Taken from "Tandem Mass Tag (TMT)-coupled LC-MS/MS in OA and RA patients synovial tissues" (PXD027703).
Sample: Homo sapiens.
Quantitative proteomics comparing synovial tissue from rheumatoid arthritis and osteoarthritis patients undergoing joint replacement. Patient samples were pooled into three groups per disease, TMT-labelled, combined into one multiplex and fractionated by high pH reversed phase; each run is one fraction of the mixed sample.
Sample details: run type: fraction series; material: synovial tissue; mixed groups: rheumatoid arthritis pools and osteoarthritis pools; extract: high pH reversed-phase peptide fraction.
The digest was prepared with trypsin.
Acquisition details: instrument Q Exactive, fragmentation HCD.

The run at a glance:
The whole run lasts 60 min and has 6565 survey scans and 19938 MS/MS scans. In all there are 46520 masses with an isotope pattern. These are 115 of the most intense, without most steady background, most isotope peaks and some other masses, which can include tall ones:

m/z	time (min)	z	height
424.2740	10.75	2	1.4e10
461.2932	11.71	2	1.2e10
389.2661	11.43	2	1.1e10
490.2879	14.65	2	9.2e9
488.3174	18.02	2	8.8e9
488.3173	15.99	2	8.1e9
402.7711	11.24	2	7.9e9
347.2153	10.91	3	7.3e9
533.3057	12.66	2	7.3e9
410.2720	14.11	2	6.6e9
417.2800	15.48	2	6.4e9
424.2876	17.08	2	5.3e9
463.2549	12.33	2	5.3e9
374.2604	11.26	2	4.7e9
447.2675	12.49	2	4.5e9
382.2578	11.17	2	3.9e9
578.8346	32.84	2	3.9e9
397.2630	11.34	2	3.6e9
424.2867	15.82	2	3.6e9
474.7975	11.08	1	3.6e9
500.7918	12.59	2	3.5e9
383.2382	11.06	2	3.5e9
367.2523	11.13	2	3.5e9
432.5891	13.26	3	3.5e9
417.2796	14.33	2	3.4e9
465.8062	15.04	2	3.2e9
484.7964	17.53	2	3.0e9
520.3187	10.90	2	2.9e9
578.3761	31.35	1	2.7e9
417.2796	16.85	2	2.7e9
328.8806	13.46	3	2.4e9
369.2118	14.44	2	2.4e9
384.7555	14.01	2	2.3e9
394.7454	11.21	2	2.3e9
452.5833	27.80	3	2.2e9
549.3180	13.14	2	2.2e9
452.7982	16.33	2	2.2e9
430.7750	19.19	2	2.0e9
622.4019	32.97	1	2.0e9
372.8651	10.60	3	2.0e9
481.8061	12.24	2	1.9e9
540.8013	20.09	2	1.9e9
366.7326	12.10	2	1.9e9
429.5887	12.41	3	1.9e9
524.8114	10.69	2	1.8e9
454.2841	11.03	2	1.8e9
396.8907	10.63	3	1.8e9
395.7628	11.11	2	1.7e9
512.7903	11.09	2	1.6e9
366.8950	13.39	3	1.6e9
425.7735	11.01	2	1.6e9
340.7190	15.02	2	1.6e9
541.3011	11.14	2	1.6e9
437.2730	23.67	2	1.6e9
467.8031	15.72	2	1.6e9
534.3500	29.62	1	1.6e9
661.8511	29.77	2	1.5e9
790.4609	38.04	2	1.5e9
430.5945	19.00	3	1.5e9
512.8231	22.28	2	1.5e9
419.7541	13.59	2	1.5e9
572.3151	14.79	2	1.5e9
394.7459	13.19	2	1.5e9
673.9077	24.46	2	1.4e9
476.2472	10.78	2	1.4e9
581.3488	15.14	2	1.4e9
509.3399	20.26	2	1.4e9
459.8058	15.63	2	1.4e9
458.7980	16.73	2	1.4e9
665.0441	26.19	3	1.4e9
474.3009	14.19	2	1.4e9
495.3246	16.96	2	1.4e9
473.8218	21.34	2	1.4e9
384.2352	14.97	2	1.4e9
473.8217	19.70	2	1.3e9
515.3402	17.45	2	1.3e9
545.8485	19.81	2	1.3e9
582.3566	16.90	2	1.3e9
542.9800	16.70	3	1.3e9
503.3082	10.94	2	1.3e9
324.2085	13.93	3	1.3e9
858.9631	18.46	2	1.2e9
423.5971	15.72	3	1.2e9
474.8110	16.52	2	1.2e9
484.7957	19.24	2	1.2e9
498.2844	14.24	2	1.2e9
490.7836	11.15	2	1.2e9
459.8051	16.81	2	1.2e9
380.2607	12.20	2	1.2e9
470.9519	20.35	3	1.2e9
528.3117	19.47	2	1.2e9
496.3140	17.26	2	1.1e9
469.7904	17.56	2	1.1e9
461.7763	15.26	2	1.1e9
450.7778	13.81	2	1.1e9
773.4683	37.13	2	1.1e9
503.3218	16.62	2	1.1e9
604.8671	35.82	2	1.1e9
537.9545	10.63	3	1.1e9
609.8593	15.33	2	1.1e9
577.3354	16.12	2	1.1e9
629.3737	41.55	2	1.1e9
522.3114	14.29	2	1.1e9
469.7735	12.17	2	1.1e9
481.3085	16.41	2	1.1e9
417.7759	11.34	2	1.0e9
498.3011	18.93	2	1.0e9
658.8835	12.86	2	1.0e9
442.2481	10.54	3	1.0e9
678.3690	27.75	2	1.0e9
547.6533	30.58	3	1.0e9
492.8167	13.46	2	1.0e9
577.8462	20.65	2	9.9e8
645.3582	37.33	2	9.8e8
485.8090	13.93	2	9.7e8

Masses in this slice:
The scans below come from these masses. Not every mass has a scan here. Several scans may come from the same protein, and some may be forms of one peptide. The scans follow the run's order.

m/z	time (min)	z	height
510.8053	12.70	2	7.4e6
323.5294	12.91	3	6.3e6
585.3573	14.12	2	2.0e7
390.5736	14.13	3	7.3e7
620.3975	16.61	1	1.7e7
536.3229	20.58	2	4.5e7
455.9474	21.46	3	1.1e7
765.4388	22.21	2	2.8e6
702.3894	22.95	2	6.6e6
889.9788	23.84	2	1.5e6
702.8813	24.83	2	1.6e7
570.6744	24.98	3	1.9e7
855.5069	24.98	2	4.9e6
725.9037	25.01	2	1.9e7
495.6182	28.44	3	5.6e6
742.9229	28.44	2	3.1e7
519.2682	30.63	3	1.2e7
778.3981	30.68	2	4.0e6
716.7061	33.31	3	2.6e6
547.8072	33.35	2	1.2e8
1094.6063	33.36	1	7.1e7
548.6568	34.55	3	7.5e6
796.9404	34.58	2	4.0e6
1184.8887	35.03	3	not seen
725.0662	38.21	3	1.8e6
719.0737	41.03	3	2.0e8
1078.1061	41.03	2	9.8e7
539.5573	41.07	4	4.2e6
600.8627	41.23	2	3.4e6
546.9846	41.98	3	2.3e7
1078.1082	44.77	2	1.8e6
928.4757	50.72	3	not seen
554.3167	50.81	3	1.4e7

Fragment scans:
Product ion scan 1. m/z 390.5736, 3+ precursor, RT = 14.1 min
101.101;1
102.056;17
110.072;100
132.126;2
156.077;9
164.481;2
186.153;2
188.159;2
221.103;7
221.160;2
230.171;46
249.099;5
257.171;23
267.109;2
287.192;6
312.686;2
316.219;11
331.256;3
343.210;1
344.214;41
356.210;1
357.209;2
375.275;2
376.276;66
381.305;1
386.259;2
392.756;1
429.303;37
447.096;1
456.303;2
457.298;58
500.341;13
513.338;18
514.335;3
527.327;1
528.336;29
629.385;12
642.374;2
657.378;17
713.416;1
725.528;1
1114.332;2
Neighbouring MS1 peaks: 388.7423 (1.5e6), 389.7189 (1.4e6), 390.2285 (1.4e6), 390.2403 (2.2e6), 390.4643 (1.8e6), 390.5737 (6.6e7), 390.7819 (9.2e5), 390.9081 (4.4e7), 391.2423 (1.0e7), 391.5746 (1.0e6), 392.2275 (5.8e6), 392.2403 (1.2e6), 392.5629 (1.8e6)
Call: (tmt)-GGLAEHK(tmt)
Conf.: 99%
Protein: Decorin (DCN, P07585)
Fragment matches:
Imm-H 110.072
y1 376.276
b3 457.298
cleaved tag 230.171
b2 344.214
a3 429.303
b4 528.336
y2(2+) 257.171
y2 513.338
Imm-E 102.056
b5 657.378
a4 500.341
a5 629.385
a2 316.219
b1 287.192
internal-EH-H2O 249.099
internal-EH 267.109
y3-H2O(2+) 312.686
y4(2+) 357.209
y3 642.374
y4 713.416

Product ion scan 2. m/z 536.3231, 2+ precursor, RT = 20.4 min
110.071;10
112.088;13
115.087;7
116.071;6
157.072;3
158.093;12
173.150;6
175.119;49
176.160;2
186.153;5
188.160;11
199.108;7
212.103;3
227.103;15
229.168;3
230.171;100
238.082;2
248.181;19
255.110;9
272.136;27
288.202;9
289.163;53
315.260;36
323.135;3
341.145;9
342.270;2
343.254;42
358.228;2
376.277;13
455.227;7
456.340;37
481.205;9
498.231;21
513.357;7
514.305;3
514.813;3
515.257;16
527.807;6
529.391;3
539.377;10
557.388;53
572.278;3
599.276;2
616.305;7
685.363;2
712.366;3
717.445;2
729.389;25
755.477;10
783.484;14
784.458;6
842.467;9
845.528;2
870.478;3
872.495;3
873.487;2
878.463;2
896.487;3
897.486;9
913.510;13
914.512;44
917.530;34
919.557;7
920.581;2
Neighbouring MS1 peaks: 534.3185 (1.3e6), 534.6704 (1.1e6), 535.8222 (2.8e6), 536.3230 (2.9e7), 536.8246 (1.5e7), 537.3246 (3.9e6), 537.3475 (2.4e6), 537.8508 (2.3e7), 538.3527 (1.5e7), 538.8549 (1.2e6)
Call: (tmt)-ILTPENR
Conf.: 95%
Protein: EGF-containing fibulin-like extracellular matrix protein 1 (EFEMP1, Q12805) (or a close relative)
Fragment matches:
cleaved tag 230.171
y2 289.163
b3 557.388
y1 175.119
b1 343.254
b2 456.340
a1 315.260
y2-NH3 272.136
y6 729.389
y4-NH3 498.231
y4 515.257
internal-PE 227.103
b5 783.484
Imm-R-NH3 112.088
y1-NH3 158.093
b3-H2O 539.377
internal-PEN 341.145
internal-TP 199.108
y5 616.305
parent-NH3(2+) 527.807
internal-PEN-H2O 323.135
a3 529.391
y6-NH3 712.366
y5-NH3 599.276

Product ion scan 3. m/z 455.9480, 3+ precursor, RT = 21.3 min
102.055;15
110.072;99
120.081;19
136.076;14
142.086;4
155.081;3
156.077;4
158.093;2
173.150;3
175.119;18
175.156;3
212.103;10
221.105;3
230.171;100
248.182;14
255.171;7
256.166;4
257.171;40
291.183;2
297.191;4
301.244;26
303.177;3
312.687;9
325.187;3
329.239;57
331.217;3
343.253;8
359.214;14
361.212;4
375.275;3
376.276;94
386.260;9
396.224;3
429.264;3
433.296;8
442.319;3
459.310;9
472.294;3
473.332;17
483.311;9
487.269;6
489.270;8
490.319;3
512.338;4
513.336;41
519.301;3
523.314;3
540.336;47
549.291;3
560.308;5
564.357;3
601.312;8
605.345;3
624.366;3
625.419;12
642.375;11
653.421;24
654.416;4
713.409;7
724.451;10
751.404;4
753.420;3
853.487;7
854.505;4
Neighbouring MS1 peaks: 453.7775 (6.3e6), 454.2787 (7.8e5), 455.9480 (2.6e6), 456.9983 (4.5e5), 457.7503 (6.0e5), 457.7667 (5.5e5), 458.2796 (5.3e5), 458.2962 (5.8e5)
Relative to scan 1, the neutral mass is about 196.12 Da heavier. Shared peaks include that scan's y1, y2, y2(2+), y3 and y4. Moved by the same mass: that scan's b1 to 483.311 (b3 here), b2 to 540.336 (b4 here), b3 to 653.421 (b5 here), b4 to 724.451 (b6 here), b5 to 853.487 (b7 here).
Call: (tmt)-VPGGLAEHK(tmt)
Conf.: 99%
Protein: Decorin (DCN, P07585)
Fragment matches:
cleaved tag 230.171
Imm-H 110.072
y1 376.276
b1 329.239
b4 540.336
y2 513.336
y2(2+) 257.171
a1 301.244
b5 653.421
Imm-E 102.055
y3 642.375
internal-PGG 212.103
b6 724.451
b3 483.311
y3-H2O(2+) 312.687
b7 853.487
y4 713.409
a4 512.338
y3-H2O 624.366
internal-PG 155.081
internal-PGGL 325.187
internal-PGGLA 396.224
y8(2+) 519.301

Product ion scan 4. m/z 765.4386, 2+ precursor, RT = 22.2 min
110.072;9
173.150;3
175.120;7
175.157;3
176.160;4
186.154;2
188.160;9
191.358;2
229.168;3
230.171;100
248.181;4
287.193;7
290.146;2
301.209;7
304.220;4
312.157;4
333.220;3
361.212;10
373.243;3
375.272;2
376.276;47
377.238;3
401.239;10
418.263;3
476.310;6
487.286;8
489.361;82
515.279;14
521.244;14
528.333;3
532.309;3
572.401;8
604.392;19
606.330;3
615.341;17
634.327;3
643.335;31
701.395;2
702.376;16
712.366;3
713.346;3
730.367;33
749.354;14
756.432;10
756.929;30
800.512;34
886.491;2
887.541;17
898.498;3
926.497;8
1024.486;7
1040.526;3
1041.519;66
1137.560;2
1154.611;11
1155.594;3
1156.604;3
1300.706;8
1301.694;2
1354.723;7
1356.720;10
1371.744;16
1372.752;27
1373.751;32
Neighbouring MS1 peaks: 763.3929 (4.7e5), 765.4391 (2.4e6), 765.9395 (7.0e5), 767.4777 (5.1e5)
Call: (tmt)-GNNQSPVDIK(tmt)
Conf.: 99%
Protein: Carbonic anhydrase 1 (CA1, P00915)
Fragment matches:
cleaved tag 230.171
y2 489.361
b8 1041.519
y1 376.276
y5 800.512
b5 730.367
b4 643.335
parent-NH3(2+) 756.929
y3 604.392
a4 615.341
y6 887.541
a5 702.376
b3 515.279
b9 1154.611
parent-H2O(2+) 756.432
b2 401.239
a3 487.286
b7 926.497
b1 287.193
b8-NH3 1024.486
internal-PVD 312.157
a7 898.498
a2 373.243
b5-NH3 713.346
b5-H2O 712.366
b9-NH3 1137.560

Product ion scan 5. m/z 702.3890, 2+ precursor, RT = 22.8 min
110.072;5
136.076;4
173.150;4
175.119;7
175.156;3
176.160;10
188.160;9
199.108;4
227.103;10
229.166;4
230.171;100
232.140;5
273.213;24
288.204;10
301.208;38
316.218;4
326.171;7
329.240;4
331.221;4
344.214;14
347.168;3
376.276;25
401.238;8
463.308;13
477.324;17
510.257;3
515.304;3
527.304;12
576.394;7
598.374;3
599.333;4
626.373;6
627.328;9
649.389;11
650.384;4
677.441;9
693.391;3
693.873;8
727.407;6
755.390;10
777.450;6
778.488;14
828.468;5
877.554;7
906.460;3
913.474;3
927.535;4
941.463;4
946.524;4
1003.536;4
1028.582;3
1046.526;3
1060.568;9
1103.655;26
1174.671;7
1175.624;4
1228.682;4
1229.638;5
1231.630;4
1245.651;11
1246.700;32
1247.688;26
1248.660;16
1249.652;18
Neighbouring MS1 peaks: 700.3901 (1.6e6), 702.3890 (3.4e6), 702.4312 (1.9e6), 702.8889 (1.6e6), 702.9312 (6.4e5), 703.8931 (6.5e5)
Call: (tmt)-NGPEQWSK(tmt)
Conf.: 99%
Protein: Carbonic anhydrase 1 (CA1, P00915)
Fragment matches:
cleaved tag 230.171
y1 376.276
b1 344.214
y2 463.308
y3 649.389
b5 755.390
b4 627.328
y7 1060.568
parent-NH3(2+) 693.873
b2 401.238
y4 777.450
a1 316.218
b6 941.463
y6 1003.536
a4 599.333
a6 913.474
parent-H2O(2+) 693.391
Apparently also in the isolation window: (tmt)-APEVTTVTK(tmt), charge 2, m/z 702.43; its peaks: y2 477.324, b3 527.304, y3 576.394, b4 626.373, y4 677.441, y5 778.488, b6 828.468, y6 877.554, b7 927.535, b8 1028.582, y8 1103.655

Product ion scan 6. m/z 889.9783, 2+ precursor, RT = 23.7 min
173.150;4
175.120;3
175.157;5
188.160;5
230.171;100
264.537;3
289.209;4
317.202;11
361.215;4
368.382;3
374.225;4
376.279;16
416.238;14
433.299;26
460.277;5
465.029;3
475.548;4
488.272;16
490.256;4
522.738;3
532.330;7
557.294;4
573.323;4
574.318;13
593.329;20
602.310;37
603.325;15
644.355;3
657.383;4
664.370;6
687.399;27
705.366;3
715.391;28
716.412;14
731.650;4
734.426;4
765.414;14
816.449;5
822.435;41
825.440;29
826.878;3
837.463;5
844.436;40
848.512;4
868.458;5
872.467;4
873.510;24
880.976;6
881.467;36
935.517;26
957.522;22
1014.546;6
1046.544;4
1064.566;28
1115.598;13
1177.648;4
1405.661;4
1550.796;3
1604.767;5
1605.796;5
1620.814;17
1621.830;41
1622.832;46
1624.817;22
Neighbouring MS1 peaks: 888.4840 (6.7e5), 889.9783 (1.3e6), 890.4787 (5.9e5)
Call: (tmt)-SGNNIELGTAC(cam)GK(tmt)
Conf.: 99%
Protein: Large ribosomal subunit protein eL30 (RPL30, P62888)
Fragment matches:
cleaved tag 230.171
y6 822.435
b6 844.436
b4 602.310
parent-NH3(2+) 881.467
y8 1064.566
b5 715.391
a5 687.399
y2 433.299
y7 935.517
b7 957.522
y3 593.329
b3 488.272
y1 376.279
y5 765.414
b9 1115.598
a4 574.318
b1 317.202
y4 664.370
parent-H2O(2+) 880.976
b8 1014.546
a3 460.277
y8-H2O 1046.544
b2 374.225
y9 1177.648
a1 289.209

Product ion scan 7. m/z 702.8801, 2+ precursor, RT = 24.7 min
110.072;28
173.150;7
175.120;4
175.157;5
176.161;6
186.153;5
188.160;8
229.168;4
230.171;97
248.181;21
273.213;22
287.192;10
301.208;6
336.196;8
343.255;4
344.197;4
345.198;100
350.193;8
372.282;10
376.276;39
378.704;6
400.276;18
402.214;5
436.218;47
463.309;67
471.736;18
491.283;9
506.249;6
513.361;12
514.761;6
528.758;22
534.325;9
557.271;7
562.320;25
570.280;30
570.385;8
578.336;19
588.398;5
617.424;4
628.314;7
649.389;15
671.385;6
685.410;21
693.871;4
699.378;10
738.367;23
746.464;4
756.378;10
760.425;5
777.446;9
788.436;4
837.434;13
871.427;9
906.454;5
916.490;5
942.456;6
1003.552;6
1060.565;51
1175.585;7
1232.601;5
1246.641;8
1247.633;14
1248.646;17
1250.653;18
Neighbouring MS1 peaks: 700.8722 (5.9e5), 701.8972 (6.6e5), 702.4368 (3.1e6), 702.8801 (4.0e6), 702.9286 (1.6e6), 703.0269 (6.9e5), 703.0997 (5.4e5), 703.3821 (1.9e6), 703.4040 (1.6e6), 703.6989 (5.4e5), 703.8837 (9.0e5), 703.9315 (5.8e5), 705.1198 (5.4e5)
Relative to scan 5, the neutral mass is about 0.98 Da heavier. Shared peaks include scan 5's y1, y2, y3, y4, y6 and y7. Shifted by that mass: scan 5's b1 to 345.198, b2 to 402.214, b4 to 628.314, b5 to 756.378, b6 to 942.456.
Call: (tmt)-N(deam)GPEQWSK(tmt)
Conf.: 99%
Protein: Carbonic anhydrase 1 (CA1, P00915)
Fragment matches:
b1 345.198
cleaved tag 230.171
y2 463.309
y7 1060.565
y1 376.276
b5-H2O 738.367
y3 649.389
b5 756.378
y4 777.446
b4 628.314
b6 942.456
y6 1003.552
b2 402.214
y4-NH3 760.425
parent-H2O(2+) 693.871

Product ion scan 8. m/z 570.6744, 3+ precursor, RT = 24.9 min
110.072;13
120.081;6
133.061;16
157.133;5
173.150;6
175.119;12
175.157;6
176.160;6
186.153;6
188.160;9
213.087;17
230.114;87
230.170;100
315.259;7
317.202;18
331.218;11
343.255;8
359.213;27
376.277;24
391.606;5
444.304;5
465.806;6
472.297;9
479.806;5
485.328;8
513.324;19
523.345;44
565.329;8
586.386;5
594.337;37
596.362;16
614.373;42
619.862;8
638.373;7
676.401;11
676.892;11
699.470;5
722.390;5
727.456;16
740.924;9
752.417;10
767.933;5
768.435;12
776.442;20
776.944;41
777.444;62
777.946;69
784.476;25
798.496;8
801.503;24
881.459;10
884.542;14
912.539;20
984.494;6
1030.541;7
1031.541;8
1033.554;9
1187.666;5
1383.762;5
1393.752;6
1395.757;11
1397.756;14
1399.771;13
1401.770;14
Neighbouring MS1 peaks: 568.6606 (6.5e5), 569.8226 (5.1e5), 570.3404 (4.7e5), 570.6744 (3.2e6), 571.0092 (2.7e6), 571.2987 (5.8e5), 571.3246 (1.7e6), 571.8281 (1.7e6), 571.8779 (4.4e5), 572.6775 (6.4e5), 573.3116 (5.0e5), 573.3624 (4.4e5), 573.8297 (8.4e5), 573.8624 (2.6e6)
Call: (tmt)-EIK(tmt)ENDFK(tmt)
Conf.: 99%
Protein: Asporin (ASPN, Q9BXN1)
Fragment matches:
cleaved tag 230.170
y2 523.345
b6(2+) 594.337
b1 359.213
y1 376.277
a1 331.218
y7(2+) 676.401
y4 752.417
y5 881.459
b2 472.297
y6(2+) 619.862
y3 638.373
Imm-F 120.081
b6 1187.666
b4(2+) 479.806
a2 444.304

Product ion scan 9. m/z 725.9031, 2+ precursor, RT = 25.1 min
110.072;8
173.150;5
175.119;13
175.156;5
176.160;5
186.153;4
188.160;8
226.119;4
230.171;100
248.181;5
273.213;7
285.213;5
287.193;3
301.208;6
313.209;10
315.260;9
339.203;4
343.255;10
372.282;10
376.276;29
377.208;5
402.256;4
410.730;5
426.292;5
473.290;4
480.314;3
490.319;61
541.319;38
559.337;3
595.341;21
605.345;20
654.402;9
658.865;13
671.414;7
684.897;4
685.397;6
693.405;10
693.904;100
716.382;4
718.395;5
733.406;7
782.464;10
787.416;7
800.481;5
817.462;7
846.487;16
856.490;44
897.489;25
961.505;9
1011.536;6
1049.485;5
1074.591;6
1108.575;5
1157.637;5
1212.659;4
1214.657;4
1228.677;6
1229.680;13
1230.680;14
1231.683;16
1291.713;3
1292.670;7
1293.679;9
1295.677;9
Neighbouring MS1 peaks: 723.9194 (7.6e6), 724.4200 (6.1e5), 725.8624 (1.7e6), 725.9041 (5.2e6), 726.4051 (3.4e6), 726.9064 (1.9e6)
Call: (tmt)-M(ox)LDLQN(deam)NK(tmt)
Conf.: 99%
Protein: Asporin (ASPN, Q9BXN1)
Fragment matches:
cleaved tag 230.171
parent-CH4SO(2+) 693.904
y2 490.319
b3-CH4SO 541.319
y1 376.276
b6-CH4SO 897.489
y3 605.345
y5 846.487
b5-CH4SO 782.464
b4-CH4SO 654.402
y4 733.406
y7 1074.591
b7-CH4SO 1011.536
b4 718.395
b1 377.208
b2-CH4SO 426.292
y2-NH3 473.290
y4-NH3 716.382

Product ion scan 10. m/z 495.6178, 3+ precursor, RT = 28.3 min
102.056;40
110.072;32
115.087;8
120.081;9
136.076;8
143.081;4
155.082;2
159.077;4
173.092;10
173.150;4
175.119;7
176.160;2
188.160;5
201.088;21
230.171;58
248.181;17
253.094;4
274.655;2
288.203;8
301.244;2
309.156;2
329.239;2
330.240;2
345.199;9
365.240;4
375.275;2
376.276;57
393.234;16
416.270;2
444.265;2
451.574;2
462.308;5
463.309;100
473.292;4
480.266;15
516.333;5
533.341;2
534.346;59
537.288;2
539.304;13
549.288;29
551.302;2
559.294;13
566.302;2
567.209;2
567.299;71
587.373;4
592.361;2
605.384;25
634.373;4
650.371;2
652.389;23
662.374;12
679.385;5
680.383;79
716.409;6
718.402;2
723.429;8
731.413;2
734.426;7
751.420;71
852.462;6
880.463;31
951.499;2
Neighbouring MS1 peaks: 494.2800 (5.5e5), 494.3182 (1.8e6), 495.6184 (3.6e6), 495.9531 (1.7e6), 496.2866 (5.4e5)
Call: (tmt)-YSSLAEAASK(tmt)
Conf.: 99%
Protein: Carbonic anhydrase 1 (CA1, P00915)
Fragment matches:
y2 463.309
b4 680.383
b3 567.299
b5 751.420
y3 534.346
cleaved tag 230.171
y1 376.276
Imm-E 102.056
b6 880.463
b3-H2O 549.288
y4 605.384
a4 652.389
internal-AE 201.088
b1 393.234
b2 480.266
a3 539.304
b4-H2O 662.374
internal-AE-CO 173.092
internal-AA-CO 115.087
Imm-Y 136.076
a5 723.429
y5 734.426
a6 852.462
y5-H2O 716.409
y3-H2O 516.333
a1 365.240
internal-AA 143.081
internal-AS 159.077
y4-H2O 587.373
b7 951.499

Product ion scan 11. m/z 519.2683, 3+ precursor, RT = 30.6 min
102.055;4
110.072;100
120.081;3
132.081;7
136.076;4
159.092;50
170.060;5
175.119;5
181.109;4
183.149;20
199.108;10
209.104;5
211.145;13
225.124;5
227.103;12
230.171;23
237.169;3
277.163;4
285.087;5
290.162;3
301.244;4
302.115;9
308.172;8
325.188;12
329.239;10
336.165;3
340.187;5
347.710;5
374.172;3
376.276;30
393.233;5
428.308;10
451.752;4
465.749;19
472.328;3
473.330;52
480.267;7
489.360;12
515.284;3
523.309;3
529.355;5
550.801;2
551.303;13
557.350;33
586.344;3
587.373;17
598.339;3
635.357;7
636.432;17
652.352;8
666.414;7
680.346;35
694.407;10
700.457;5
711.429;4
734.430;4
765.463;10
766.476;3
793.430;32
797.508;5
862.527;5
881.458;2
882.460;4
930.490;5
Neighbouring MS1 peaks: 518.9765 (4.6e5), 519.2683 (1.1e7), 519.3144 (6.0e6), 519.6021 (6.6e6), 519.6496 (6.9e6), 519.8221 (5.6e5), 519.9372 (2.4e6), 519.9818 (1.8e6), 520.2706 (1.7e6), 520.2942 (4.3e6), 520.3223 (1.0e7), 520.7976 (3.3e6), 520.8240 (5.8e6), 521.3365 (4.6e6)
Call: (tmt)-YSAELHVAHWN
Conf.: 99%
Protein: Carbonic anhydrase 1 (CA1, P00915)
Fragment matches:
Imm-H 110.072
Imm-W 159.092
b4 680.346
b5 793.430
cleaved tag 230.171
b6(2+) 465.749
b3 551.303
y2-NH3 302.115
a4 652.352
internal-HVA 308.172
b2 480.267
b1 393.233
b6 930.490
Imm-E 102.055
Imm-Y 136.076
b7(2+) 515.284
a3 523.309
b8(2+) 550.801

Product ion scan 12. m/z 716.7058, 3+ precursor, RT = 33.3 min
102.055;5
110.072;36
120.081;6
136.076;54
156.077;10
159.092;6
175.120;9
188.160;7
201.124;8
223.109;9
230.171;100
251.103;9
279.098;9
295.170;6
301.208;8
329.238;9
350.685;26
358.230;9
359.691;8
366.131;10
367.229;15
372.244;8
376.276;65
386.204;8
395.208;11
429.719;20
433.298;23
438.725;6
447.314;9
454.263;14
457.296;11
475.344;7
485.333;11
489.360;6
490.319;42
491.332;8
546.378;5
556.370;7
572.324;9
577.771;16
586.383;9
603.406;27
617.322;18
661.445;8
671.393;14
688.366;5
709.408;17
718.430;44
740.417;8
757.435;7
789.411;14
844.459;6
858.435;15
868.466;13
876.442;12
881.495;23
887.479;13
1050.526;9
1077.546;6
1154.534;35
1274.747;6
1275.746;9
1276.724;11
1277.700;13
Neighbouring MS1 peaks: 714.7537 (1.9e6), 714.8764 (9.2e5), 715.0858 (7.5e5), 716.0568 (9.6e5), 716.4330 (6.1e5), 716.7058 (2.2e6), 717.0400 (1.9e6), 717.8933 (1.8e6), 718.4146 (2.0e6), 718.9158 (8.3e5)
Call: (tmt)-HSYTASYDIYDLNK(tmt)
Conf.: 99%
Protein: Dipeptidyl peptidase 4 (DPP4, P27487)
Fragment matches:
cleaved tag 230.171
y1 376.276
Imm-Y 136.076
y4 718.430
y2 490.319
Imm-H 110.072
b8 1154.534
y3 603.406
b4-H2O(2+) 350.685
y5 881.495
b6-H2O(2+) 429.719
b3 617.322
b8(2+) 577.771
b1 367.229
b6-H2O 858.435
b2 454.263
b5 789.411
b6 876.442
b5(2+) 395.208
internal-SYD 366.131
internal-YD 279.098
internal-SY-CO 223.109
internal-SY 251.103
b4(2+) 359.691
b5-H2O(2+) 386.204
b6(2+) 438.725

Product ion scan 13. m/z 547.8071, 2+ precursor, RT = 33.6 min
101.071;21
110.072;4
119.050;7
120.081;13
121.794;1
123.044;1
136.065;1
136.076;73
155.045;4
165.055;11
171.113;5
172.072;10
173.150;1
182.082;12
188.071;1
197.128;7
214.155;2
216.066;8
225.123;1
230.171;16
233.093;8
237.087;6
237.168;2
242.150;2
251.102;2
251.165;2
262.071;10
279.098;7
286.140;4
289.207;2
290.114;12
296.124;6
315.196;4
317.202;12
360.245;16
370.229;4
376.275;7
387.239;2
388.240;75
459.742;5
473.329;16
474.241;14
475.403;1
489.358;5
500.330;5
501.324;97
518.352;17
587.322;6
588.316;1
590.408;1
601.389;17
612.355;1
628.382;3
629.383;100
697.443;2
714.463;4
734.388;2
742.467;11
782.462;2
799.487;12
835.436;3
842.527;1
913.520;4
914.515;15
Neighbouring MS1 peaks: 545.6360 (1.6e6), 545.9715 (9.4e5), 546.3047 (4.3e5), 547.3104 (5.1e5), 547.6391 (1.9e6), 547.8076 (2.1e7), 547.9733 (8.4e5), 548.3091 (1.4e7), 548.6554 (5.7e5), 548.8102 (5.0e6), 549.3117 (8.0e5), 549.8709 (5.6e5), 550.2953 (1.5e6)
Call: (tmt)-SAIQLGNY
Conf.: 99%
Protein: Decorin (DCN, P07585)
Fragment matches:
b4 629.383
b3 501.324
b2 388.240
Imm-Y 136.076
Imm-Q 101.071
a4 601.389
a3 473.329
a2 360.245
cleaved tag 230.171
y1 182.082
b1 317.202
b6 799.487
b5 742.467
internal-GN 172.072
y2-NH3 279.098
y2 296.124
internal-LG 171.113
b2-H2O 370.229
internal-IQ-CO 214.155
a1 289.207
b6-NH3 782.462
internal-IQ 242.150
b4-NH3 612.355

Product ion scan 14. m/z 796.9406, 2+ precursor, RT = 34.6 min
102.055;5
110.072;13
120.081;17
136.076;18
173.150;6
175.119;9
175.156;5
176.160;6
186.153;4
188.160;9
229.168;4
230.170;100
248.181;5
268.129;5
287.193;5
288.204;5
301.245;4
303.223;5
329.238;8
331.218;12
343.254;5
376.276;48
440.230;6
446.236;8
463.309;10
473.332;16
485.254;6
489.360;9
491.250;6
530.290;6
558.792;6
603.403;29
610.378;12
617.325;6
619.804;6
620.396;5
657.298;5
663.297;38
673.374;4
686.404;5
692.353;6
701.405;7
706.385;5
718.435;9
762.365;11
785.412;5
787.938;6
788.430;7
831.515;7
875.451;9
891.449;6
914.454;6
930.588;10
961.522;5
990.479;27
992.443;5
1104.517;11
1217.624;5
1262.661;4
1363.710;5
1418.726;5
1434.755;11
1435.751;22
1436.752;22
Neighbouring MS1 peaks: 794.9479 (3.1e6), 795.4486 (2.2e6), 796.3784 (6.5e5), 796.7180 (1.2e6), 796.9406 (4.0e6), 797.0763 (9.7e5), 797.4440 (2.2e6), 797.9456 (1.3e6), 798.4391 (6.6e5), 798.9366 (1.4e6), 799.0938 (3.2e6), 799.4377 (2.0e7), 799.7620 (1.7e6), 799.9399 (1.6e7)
Call: (tmt)-TC(cam)GDVLDNLK(tmt)
Conf.: 99%
Protein: Spermine synthase (SMS, P52788)
Fragment matches:
cleaved tag 230.170
y1 376.276
b4 663.297
y3 603.403
b7 990.479
b1 331.218
b5 762.365
b8 1104.517
y6 930.588
y4 718.435
y2 489.360
b6 875.451
y4-NH3 701.405
y5 831.515
parent-NH3(2+) 788.430
b2 491.250
parent-H2O(2+) 787.938
a1 303.223
y9 1262.661

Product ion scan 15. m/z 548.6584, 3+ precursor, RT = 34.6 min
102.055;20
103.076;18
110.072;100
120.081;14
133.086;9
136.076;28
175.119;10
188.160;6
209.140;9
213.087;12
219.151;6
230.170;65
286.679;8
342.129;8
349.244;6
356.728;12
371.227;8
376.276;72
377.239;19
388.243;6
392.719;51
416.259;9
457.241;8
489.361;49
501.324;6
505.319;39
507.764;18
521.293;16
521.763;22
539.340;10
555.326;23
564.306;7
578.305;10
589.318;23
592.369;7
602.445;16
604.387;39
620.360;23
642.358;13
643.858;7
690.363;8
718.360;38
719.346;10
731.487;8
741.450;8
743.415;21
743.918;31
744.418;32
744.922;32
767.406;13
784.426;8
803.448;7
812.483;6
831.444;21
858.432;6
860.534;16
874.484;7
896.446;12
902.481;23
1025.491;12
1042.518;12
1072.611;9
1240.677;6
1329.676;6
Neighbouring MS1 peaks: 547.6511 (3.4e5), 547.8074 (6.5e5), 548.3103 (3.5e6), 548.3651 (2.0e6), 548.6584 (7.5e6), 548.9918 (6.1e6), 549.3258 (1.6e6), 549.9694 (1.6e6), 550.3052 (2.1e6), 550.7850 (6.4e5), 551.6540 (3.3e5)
Call: (tmt)-WRPDEEILK(tmt)
Conf.: 99%
Protein: RNA-binding protein RO60 (RO60, P10155)
Fragment matches:
y1 376.276
cleaved tag 230.170
b4(2+) 392.719
y2 489.361
b2-NH3 555.326
b6(2+) 521.763
Imm-E 102.055
y5 860.534
y3 602.445
b4-NH3 767.406
b6 1042.518
b5-NH3 896.446
b6-NH3 1025.491
b7(2+) 578.305
y7 1072.611
b2(2+) 286.679
b4 784.426
b5(2+) 457.241
y4 731.487
internal-PDE 342.129

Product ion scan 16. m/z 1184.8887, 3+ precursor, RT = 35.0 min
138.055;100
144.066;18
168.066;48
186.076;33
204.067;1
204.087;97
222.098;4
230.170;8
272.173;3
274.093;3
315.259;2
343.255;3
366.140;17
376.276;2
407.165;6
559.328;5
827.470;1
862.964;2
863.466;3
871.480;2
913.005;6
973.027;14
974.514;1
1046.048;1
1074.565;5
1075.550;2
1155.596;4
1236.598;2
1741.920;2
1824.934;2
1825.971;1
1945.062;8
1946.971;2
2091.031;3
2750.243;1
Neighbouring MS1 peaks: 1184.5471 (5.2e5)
Call: (tmt)-ITDIEN(HexNAc5Hex4Fuc1)GSLANIPR at M+1
Conf.: 90%
Protein: Asporin (ASPN, Q9BXN1)
Fragment matches:
HexNAc fragment 138.055
HexNAc 204.087
HexNAc-2H2O 168.066
HexNAc-H2O 186.076
HexNAc fragment 144.066
HexHexNAc 366.140
Y1(2+) 973.027
Y1 1945.062
cleaved tag 230.170
b3 559.328
Y2(2+) 1074.565
b9-NH3 1155.596
b1 343.255
y2 272.173
Y4(2+) 1236.598
a1 315.259
Y0(2+) 871.480
y8 827.470
Y1+Fuc(2+) 1046.048

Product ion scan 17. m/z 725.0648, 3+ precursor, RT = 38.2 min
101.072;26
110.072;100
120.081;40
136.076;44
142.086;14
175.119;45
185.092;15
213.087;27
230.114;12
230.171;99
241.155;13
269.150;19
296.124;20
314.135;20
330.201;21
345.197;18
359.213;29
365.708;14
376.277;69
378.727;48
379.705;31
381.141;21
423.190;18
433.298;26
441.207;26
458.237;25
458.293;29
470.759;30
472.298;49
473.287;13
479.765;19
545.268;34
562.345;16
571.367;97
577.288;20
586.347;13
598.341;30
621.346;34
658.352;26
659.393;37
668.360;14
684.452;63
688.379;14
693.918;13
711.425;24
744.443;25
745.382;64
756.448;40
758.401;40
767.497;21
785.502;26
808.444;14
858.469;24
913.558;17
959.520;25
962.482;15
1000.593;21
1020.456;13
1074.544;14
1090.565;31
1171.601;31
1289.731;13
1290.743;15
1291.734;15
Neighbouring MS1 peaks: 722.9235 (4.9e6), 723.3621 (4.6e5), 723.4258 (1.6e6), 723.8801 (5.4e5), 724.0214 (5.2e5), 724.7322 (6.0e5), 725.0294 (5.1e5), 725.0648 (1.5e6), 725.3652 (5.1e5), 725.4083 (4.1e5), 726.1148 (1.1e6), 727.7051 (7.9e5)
Call: (tmt)-EIVMTQSPPTLSLSPGER at M+2
Conf.: 98%
Protein: Probable non-functional immunoglobulin kappa variable 3-7 (IGKV3-7, A0A075B6H7)
Fragment matches:
cleaved tag 230.171
b3 571.367
y7 745.382
b2 472.298
y1 175.119
y5 545.268
b1 359.213
y6 658.352
Imm-Q 101.072
y4-NH3 441.207
y4 458.237
y9 959.520
y8 858.469

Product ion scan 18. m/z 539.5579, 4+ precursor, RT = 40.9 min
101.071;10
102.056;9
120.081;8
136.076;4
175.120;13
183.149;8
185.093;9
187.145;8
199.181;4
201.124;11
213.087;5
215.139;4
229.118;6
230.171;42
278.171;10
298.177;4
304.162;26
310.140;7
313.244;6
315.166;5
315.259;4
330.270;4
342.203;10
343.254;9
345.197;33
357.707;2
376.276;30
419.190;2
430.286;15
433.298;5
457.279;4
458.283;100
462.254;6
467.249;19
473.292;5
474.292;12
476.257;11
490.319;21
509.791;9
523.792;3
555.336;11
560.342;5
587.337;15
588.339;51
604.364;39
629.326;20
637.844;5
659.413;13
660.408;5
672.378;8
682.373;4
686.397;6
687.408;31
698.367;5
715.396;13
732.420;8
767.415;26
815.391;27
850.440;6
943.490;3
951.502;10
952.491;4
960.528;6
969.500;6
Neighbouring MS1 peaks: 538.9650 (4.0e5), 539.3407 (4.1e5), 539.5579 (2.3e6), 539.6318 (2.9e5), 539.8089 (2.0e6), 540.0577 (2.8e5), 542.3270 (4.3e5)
Call: (tmt)-DLPPDTTLLDLQNNK(tmt)
Conf.: 99%
Protein: Decorin (DCN, P07585)
Fragment matches:
b2 458.283
cleaved tag 230.171
y3 604.364
b1 345.197
y1 376.276
b5 767.415
y2 490.319
y3-NH3 587.337
a2 430.286
y4-NH3 715.396
internal-LD-CO 201.124
b3 555.336
Imm-Q 101.071
internal-LLD 342.203
b7-H2O 951.502
internal-PD-CO 185.093
y4 732.420
internal-TL-CO 187.145
internal-PPD 310.140
y10-NH3(2+) 686.397
y6 960.528
internal-LD 229.118
b7 969.500
y2-NH3 473.292
internal-PD 213.087
internal-TL 215.139
Apparently also in the isolation window: (tmt)-IMNVIGEPIDER, charge 3, m/z 538.96; its peaks: y1 175.120, y2 304.162, y3 419.190, b2 474.292, b3 588.339, y5 629.326, b4 687.408, y7 815.391

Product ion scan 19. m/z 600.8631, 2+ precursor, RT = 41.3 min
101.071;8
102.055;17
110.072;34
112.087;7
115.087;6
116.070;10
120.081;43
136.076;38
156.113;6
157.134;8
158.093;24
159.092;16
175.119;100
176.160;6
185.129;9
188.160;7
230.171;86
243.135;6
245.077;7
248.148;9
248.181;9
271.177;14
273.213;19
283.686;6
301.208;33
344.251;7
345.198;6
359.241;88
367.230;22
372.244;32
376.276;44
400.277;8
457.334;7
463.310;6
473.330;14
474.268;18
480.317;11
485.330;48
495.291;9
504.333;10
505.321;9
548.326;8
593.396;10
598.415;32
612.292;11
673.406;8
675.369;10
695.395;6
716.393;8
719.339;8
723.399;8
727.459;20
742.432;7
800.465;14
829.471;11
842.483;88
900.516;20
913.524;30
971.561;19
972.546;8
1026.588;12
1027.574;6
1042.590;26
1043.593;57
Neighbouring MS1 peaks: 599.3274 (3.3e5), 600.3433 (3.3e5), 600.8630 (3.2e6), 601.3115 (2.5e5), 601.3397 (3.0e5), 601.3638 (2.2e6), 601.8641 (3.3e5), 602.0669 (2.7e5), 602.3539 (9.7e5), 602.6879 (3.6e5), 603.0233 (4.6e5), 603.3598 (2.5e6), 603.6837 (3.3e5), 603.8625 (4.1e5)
Call: (tmt)-AALLEDALR
Conf.: 99%
Protein: Multimerin-2 (MMRN2, Q9H8L6)
Fragment matches:
y1 175.119
y3 359.241
b6 842.483
cleaved tag 230.171
b3 485.330
b1 301.208
b4 598.415
b2 372.244
b7 913.524
y1-NH3 158.093
y8 900.516
b5 727.459
a1 273.213
y4 474.268
Imm-E 102.055
y2-NH3 271.177
internal-AL 185.129
y6 716.393
internal-AL-CO 157.134
a2 344.251
internal-ED 245.077
Imm-R-NH3 112.087
a3 457.334
internal-LE 243.135

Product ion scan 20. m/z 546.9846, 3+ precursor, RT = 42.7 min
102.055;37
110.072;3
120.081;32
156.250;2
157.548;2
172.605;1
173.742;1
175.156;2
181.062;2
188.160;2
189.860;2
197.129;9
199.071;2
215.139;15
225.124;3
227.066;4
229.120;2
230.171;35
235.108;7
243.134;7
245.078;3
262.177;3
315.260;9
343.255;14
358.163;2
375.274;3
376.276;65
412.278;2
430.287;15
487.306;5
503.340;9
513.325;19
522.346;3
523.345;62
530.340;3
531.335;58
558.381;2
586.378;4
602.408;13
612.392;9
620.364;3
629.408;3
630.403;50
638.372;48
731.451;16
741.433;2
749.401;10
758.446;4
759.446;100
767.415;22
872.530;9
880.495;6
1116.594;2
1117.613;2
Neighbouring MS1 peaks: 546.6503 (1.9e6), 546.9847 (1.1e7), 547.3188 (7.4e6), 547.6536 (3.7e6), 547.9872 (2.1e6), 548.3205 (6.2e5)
Call: (tmt)-ISTVELEDFK(tmt)
Conf.: 99%
Protein: Asporin (ASPN, Q9BXN1)
Fragment matches:
b5 759.446
y1 376.276
y2 523.345
b3 531.335
b4 630.403
y3 638.372
Imm-E 102.055
cleaved tag 230.171
Imm-F 120.081
y4 767.415
b3-H2O 513.325
a5 731.451
b2 430.287
internal-EL-CO 215.139
b1 343.255
a4 602.408
y4-H2O 749.401
a3 503.340
a1 315.260
b6 872.530
b4-H2O 612.392
internal-EL 243.134
y5 880.495
internal-ED-H2O 227.066
internal-EL-H2O 225.124
y3-H2O 620.364
internal-ED 245.078
y2(2+) 262.177
b8 1116.594
internal-LED 358.163
b2-H2O 412.278
internal-VE 229.120
b5-H2O 741.433

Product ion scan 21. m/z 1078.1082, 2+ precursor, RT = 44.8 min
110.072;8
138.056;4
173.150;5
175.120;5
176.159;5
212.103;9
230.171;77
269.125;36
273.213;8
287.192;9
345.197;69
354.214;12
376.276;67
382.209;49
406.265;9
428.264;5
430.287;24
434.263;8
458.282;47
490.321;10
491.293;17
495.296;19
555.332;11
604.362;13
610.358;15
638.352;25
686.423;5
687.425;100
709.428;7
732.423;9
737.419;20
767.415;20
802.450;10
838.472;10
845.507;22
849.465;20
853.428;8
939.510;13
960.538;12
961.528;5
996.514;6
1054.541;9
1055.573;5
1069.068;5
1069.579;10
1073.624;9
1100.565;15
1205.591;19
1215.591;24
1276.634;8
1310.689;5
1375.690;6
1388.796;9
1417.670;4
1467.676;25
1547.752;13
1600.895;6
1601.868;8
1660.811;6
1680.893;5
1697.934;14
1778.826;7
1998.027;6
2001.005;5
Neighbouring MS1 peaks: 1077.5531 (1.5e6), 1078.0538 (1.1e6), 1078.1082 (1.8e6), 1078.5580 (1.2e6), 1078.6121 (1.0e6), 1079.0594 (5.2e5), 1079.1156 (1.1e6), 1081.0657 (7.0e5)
The same neutral mass as scan 18, at another charge, but 4 min later. The peaks in common include that scan's b2, b3, b5, y1, y2, y3, y4 and y6.
Call: (tmt)-DLPPDTTLLDLQNNK(tmt)
Conf.: 99%
Protein: Decorin (DCN, P07585)
Fragment matches:
cleaved tag 230.171
b1 345.197
y1 376.276
b2 458.282
a2 430.287
y5 845.507
b5 767.415
y13(2+) 849.465
y13 1697.934
y3 604.362
y6 960.538
b3 555.332
y2 490.321
parent-NH3(2+) 1069.579
y4 732.423
y7 1073.624
y10 1388.796
y12 1600.895
b10 1310.689
y13-NH3 1680.893

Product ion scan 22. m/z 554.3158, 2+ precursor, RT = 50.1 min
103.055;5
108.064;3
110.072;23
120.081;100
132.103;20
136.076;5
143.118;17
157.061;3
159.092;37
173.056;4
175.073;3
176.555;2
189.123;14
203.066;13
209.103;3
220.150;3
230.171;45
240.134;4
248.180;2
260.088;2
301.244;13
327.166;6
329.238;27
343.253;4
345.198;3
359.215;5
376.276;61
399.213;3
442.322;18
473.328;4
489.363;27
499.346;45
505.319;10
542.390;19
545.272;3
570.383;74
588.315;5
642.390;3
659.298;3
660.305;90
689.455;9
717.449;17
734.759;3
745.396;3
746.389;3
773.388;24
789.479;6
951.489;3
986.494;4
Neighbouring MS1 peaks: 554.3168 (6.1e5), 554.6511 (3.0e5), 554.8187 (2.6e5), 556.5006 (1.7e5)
Call: none found

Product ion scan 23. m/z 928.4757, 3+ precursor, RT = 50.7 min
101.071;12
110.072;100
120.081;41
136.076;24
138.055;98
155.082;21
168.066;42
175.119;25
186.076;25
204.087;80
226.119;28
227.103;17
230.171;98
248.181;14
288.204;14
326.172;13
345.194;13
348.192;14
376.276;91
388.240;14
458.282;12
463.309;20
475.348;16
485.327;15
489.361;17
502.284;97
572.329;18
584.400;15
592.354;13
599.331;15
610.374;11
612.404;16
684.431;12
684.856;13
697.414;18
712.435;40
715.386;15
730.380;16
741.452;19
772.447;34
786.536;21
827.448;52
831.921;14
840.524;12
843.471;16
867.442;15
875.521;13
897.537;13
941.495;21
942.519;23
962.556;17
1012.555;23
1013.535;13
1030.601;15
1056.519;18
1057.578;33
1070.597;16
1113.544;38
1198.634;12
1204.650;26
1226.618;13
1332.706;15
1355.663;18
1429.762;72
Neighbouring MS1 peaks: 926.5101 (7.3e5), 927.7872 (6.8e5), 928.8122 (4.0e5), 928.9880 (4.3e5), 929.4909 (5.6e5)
Call: (tmt)-SANPLDNNGIEPGAFEGVTVFHIR
Conf.: 90%
Protein: Asporin (ASPN, Q9BXN1)
Fragment matches:
Imm-H 110.072
cleaved tag 230.171
b3 502.284
y13 1429.762
b6 827.448
Imm-F 120.081
y6 772.447
y9 1057.578
internal-PGA 226.119
y10 1204.650
y1 175.119
b7 941.495
y4 572.329
y12 1332.706
b4 599.331
y13(2+) 715.386
b2 388.240
y2 288.204
internal-TVF 348.192
internal-PLD 326.172

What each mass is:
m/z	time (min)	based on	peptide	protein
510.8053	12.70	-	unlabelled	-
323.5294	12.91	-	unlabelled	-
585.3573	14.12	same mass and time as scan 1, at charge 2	(tmt)-GGLAEHK(tmt)	DCN
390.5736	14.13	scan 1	(tmt)-GGLAEHK(tmt)	DCN
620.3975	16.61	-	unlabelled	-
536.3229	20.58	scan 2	(tmt)-ILTPENR	EFEMP1 (or a close relative)
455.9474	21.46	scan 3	(tmt)-VPGGLAEHK(tmt)	DCN
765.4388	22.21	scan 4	(tmt)-GNNQSPVDIK(tmt)	CA1
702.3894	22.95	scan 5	(tmt)-NGPEQWSK(tmt)	CA1
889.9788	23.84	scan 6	(tmt)-SGNNIELGTAC(cam)GK(tmt)	RPL30
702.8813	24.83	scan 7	(tmt)-N(deam)GPEQWSK(tmt)	CA1
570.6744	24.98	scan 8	(tmt)-EIK(tmt)ENDFK(tmt)	ASPN
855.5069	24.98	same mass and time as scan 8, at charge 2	(tmt)-EIK(tmt)ENDFK(tmt)	ASPN
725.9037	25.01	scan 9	(tmt)-M(ox)LDLQN(deam)NK(tmt)	ASPN
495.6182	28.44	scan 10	(tmt)-YSSLAEAASK(tmt)	CA1
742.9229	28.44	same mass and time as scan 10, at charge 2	(tmt)-YSSLAEAASK(tmt)	CA1
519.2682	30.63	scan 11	(tmt)-YSAELHVAHWN	CA1
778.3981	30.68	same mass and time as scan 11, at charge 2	(tmt)-YSAELHVAHWN	CA1
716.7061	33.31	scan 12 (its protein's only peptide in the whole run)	(tmt)-HSYTASYDIYDLNK(tmt)	DPP4 (rests on one peptide)
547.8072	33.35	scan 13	(tmt)-SAIQLGNY	DCN
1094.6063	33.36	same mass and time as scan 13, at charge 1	(tmt)-SAIQLGNY	DCN
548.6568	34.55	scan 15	(tmt)-WRPDEEILK(tmt)	RO60
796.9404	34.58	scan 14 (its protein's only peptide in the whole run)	(tmt)-TC(cam)GDVLDNLK(tmt)	SMS (rests on one peptide)
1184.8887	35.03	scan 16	(tmt)-ITDIEN(HexNAc5Hex4Fuc1)GSLANIPR at M+1	ASPN
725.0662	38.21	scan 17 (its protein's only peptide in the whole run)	(tmt)-EIVMTQSPPTLSLSPGER at M+2	IGKV3-7 (rests on one peptide)
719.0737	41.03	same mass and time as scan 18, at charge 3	(tmt)-DLPPDTTLLDLQNNK(tmt)	DCN
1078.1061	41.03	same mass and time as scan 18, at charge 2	(tmt)-DLPPDTTLLDLQNNK(tmt)	DCN
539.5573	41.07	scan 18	(tmt)-DLPPDTTLLDLQNNK(tmt)	DCN
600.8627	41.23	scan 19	(tmt)-AALLEDALR	MMRN2
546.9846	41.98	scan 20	(tmt)-ISTVELEDFK(tmt)	ASPN
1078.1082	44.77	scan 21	(tmt)-DLPPDTTLLDLQNNK(tmt)	DCN
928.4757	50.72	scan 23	(tmt)-SANPLDNNGIEPGAFEGVTVFHIR	ASPN
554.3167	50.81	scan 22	unlabelled	-

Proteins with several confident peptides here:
- Scans 1, 3, 13, 18 and 21: 4 peptides of Decorin (DCN, P07585). These scans cover residues 78-92, 284-292 and 351-358 of its 359 residues.
- Scans 4, 5, 7, 10 and 11: 4 peptides of Carbonic anhydrase 1 (CA1, P00915). These scans cover residues 12-19, 26-35, 115-125 and 129-138 of its 261 residues.
- Scans 8, 9, 16, 20 and 23: 5 peptides of Asporin (ASPN, Q9BXN1). These scans cover residues 106-113, 116-123, 203-226, 253-262 and 277-290 of its 380 residues.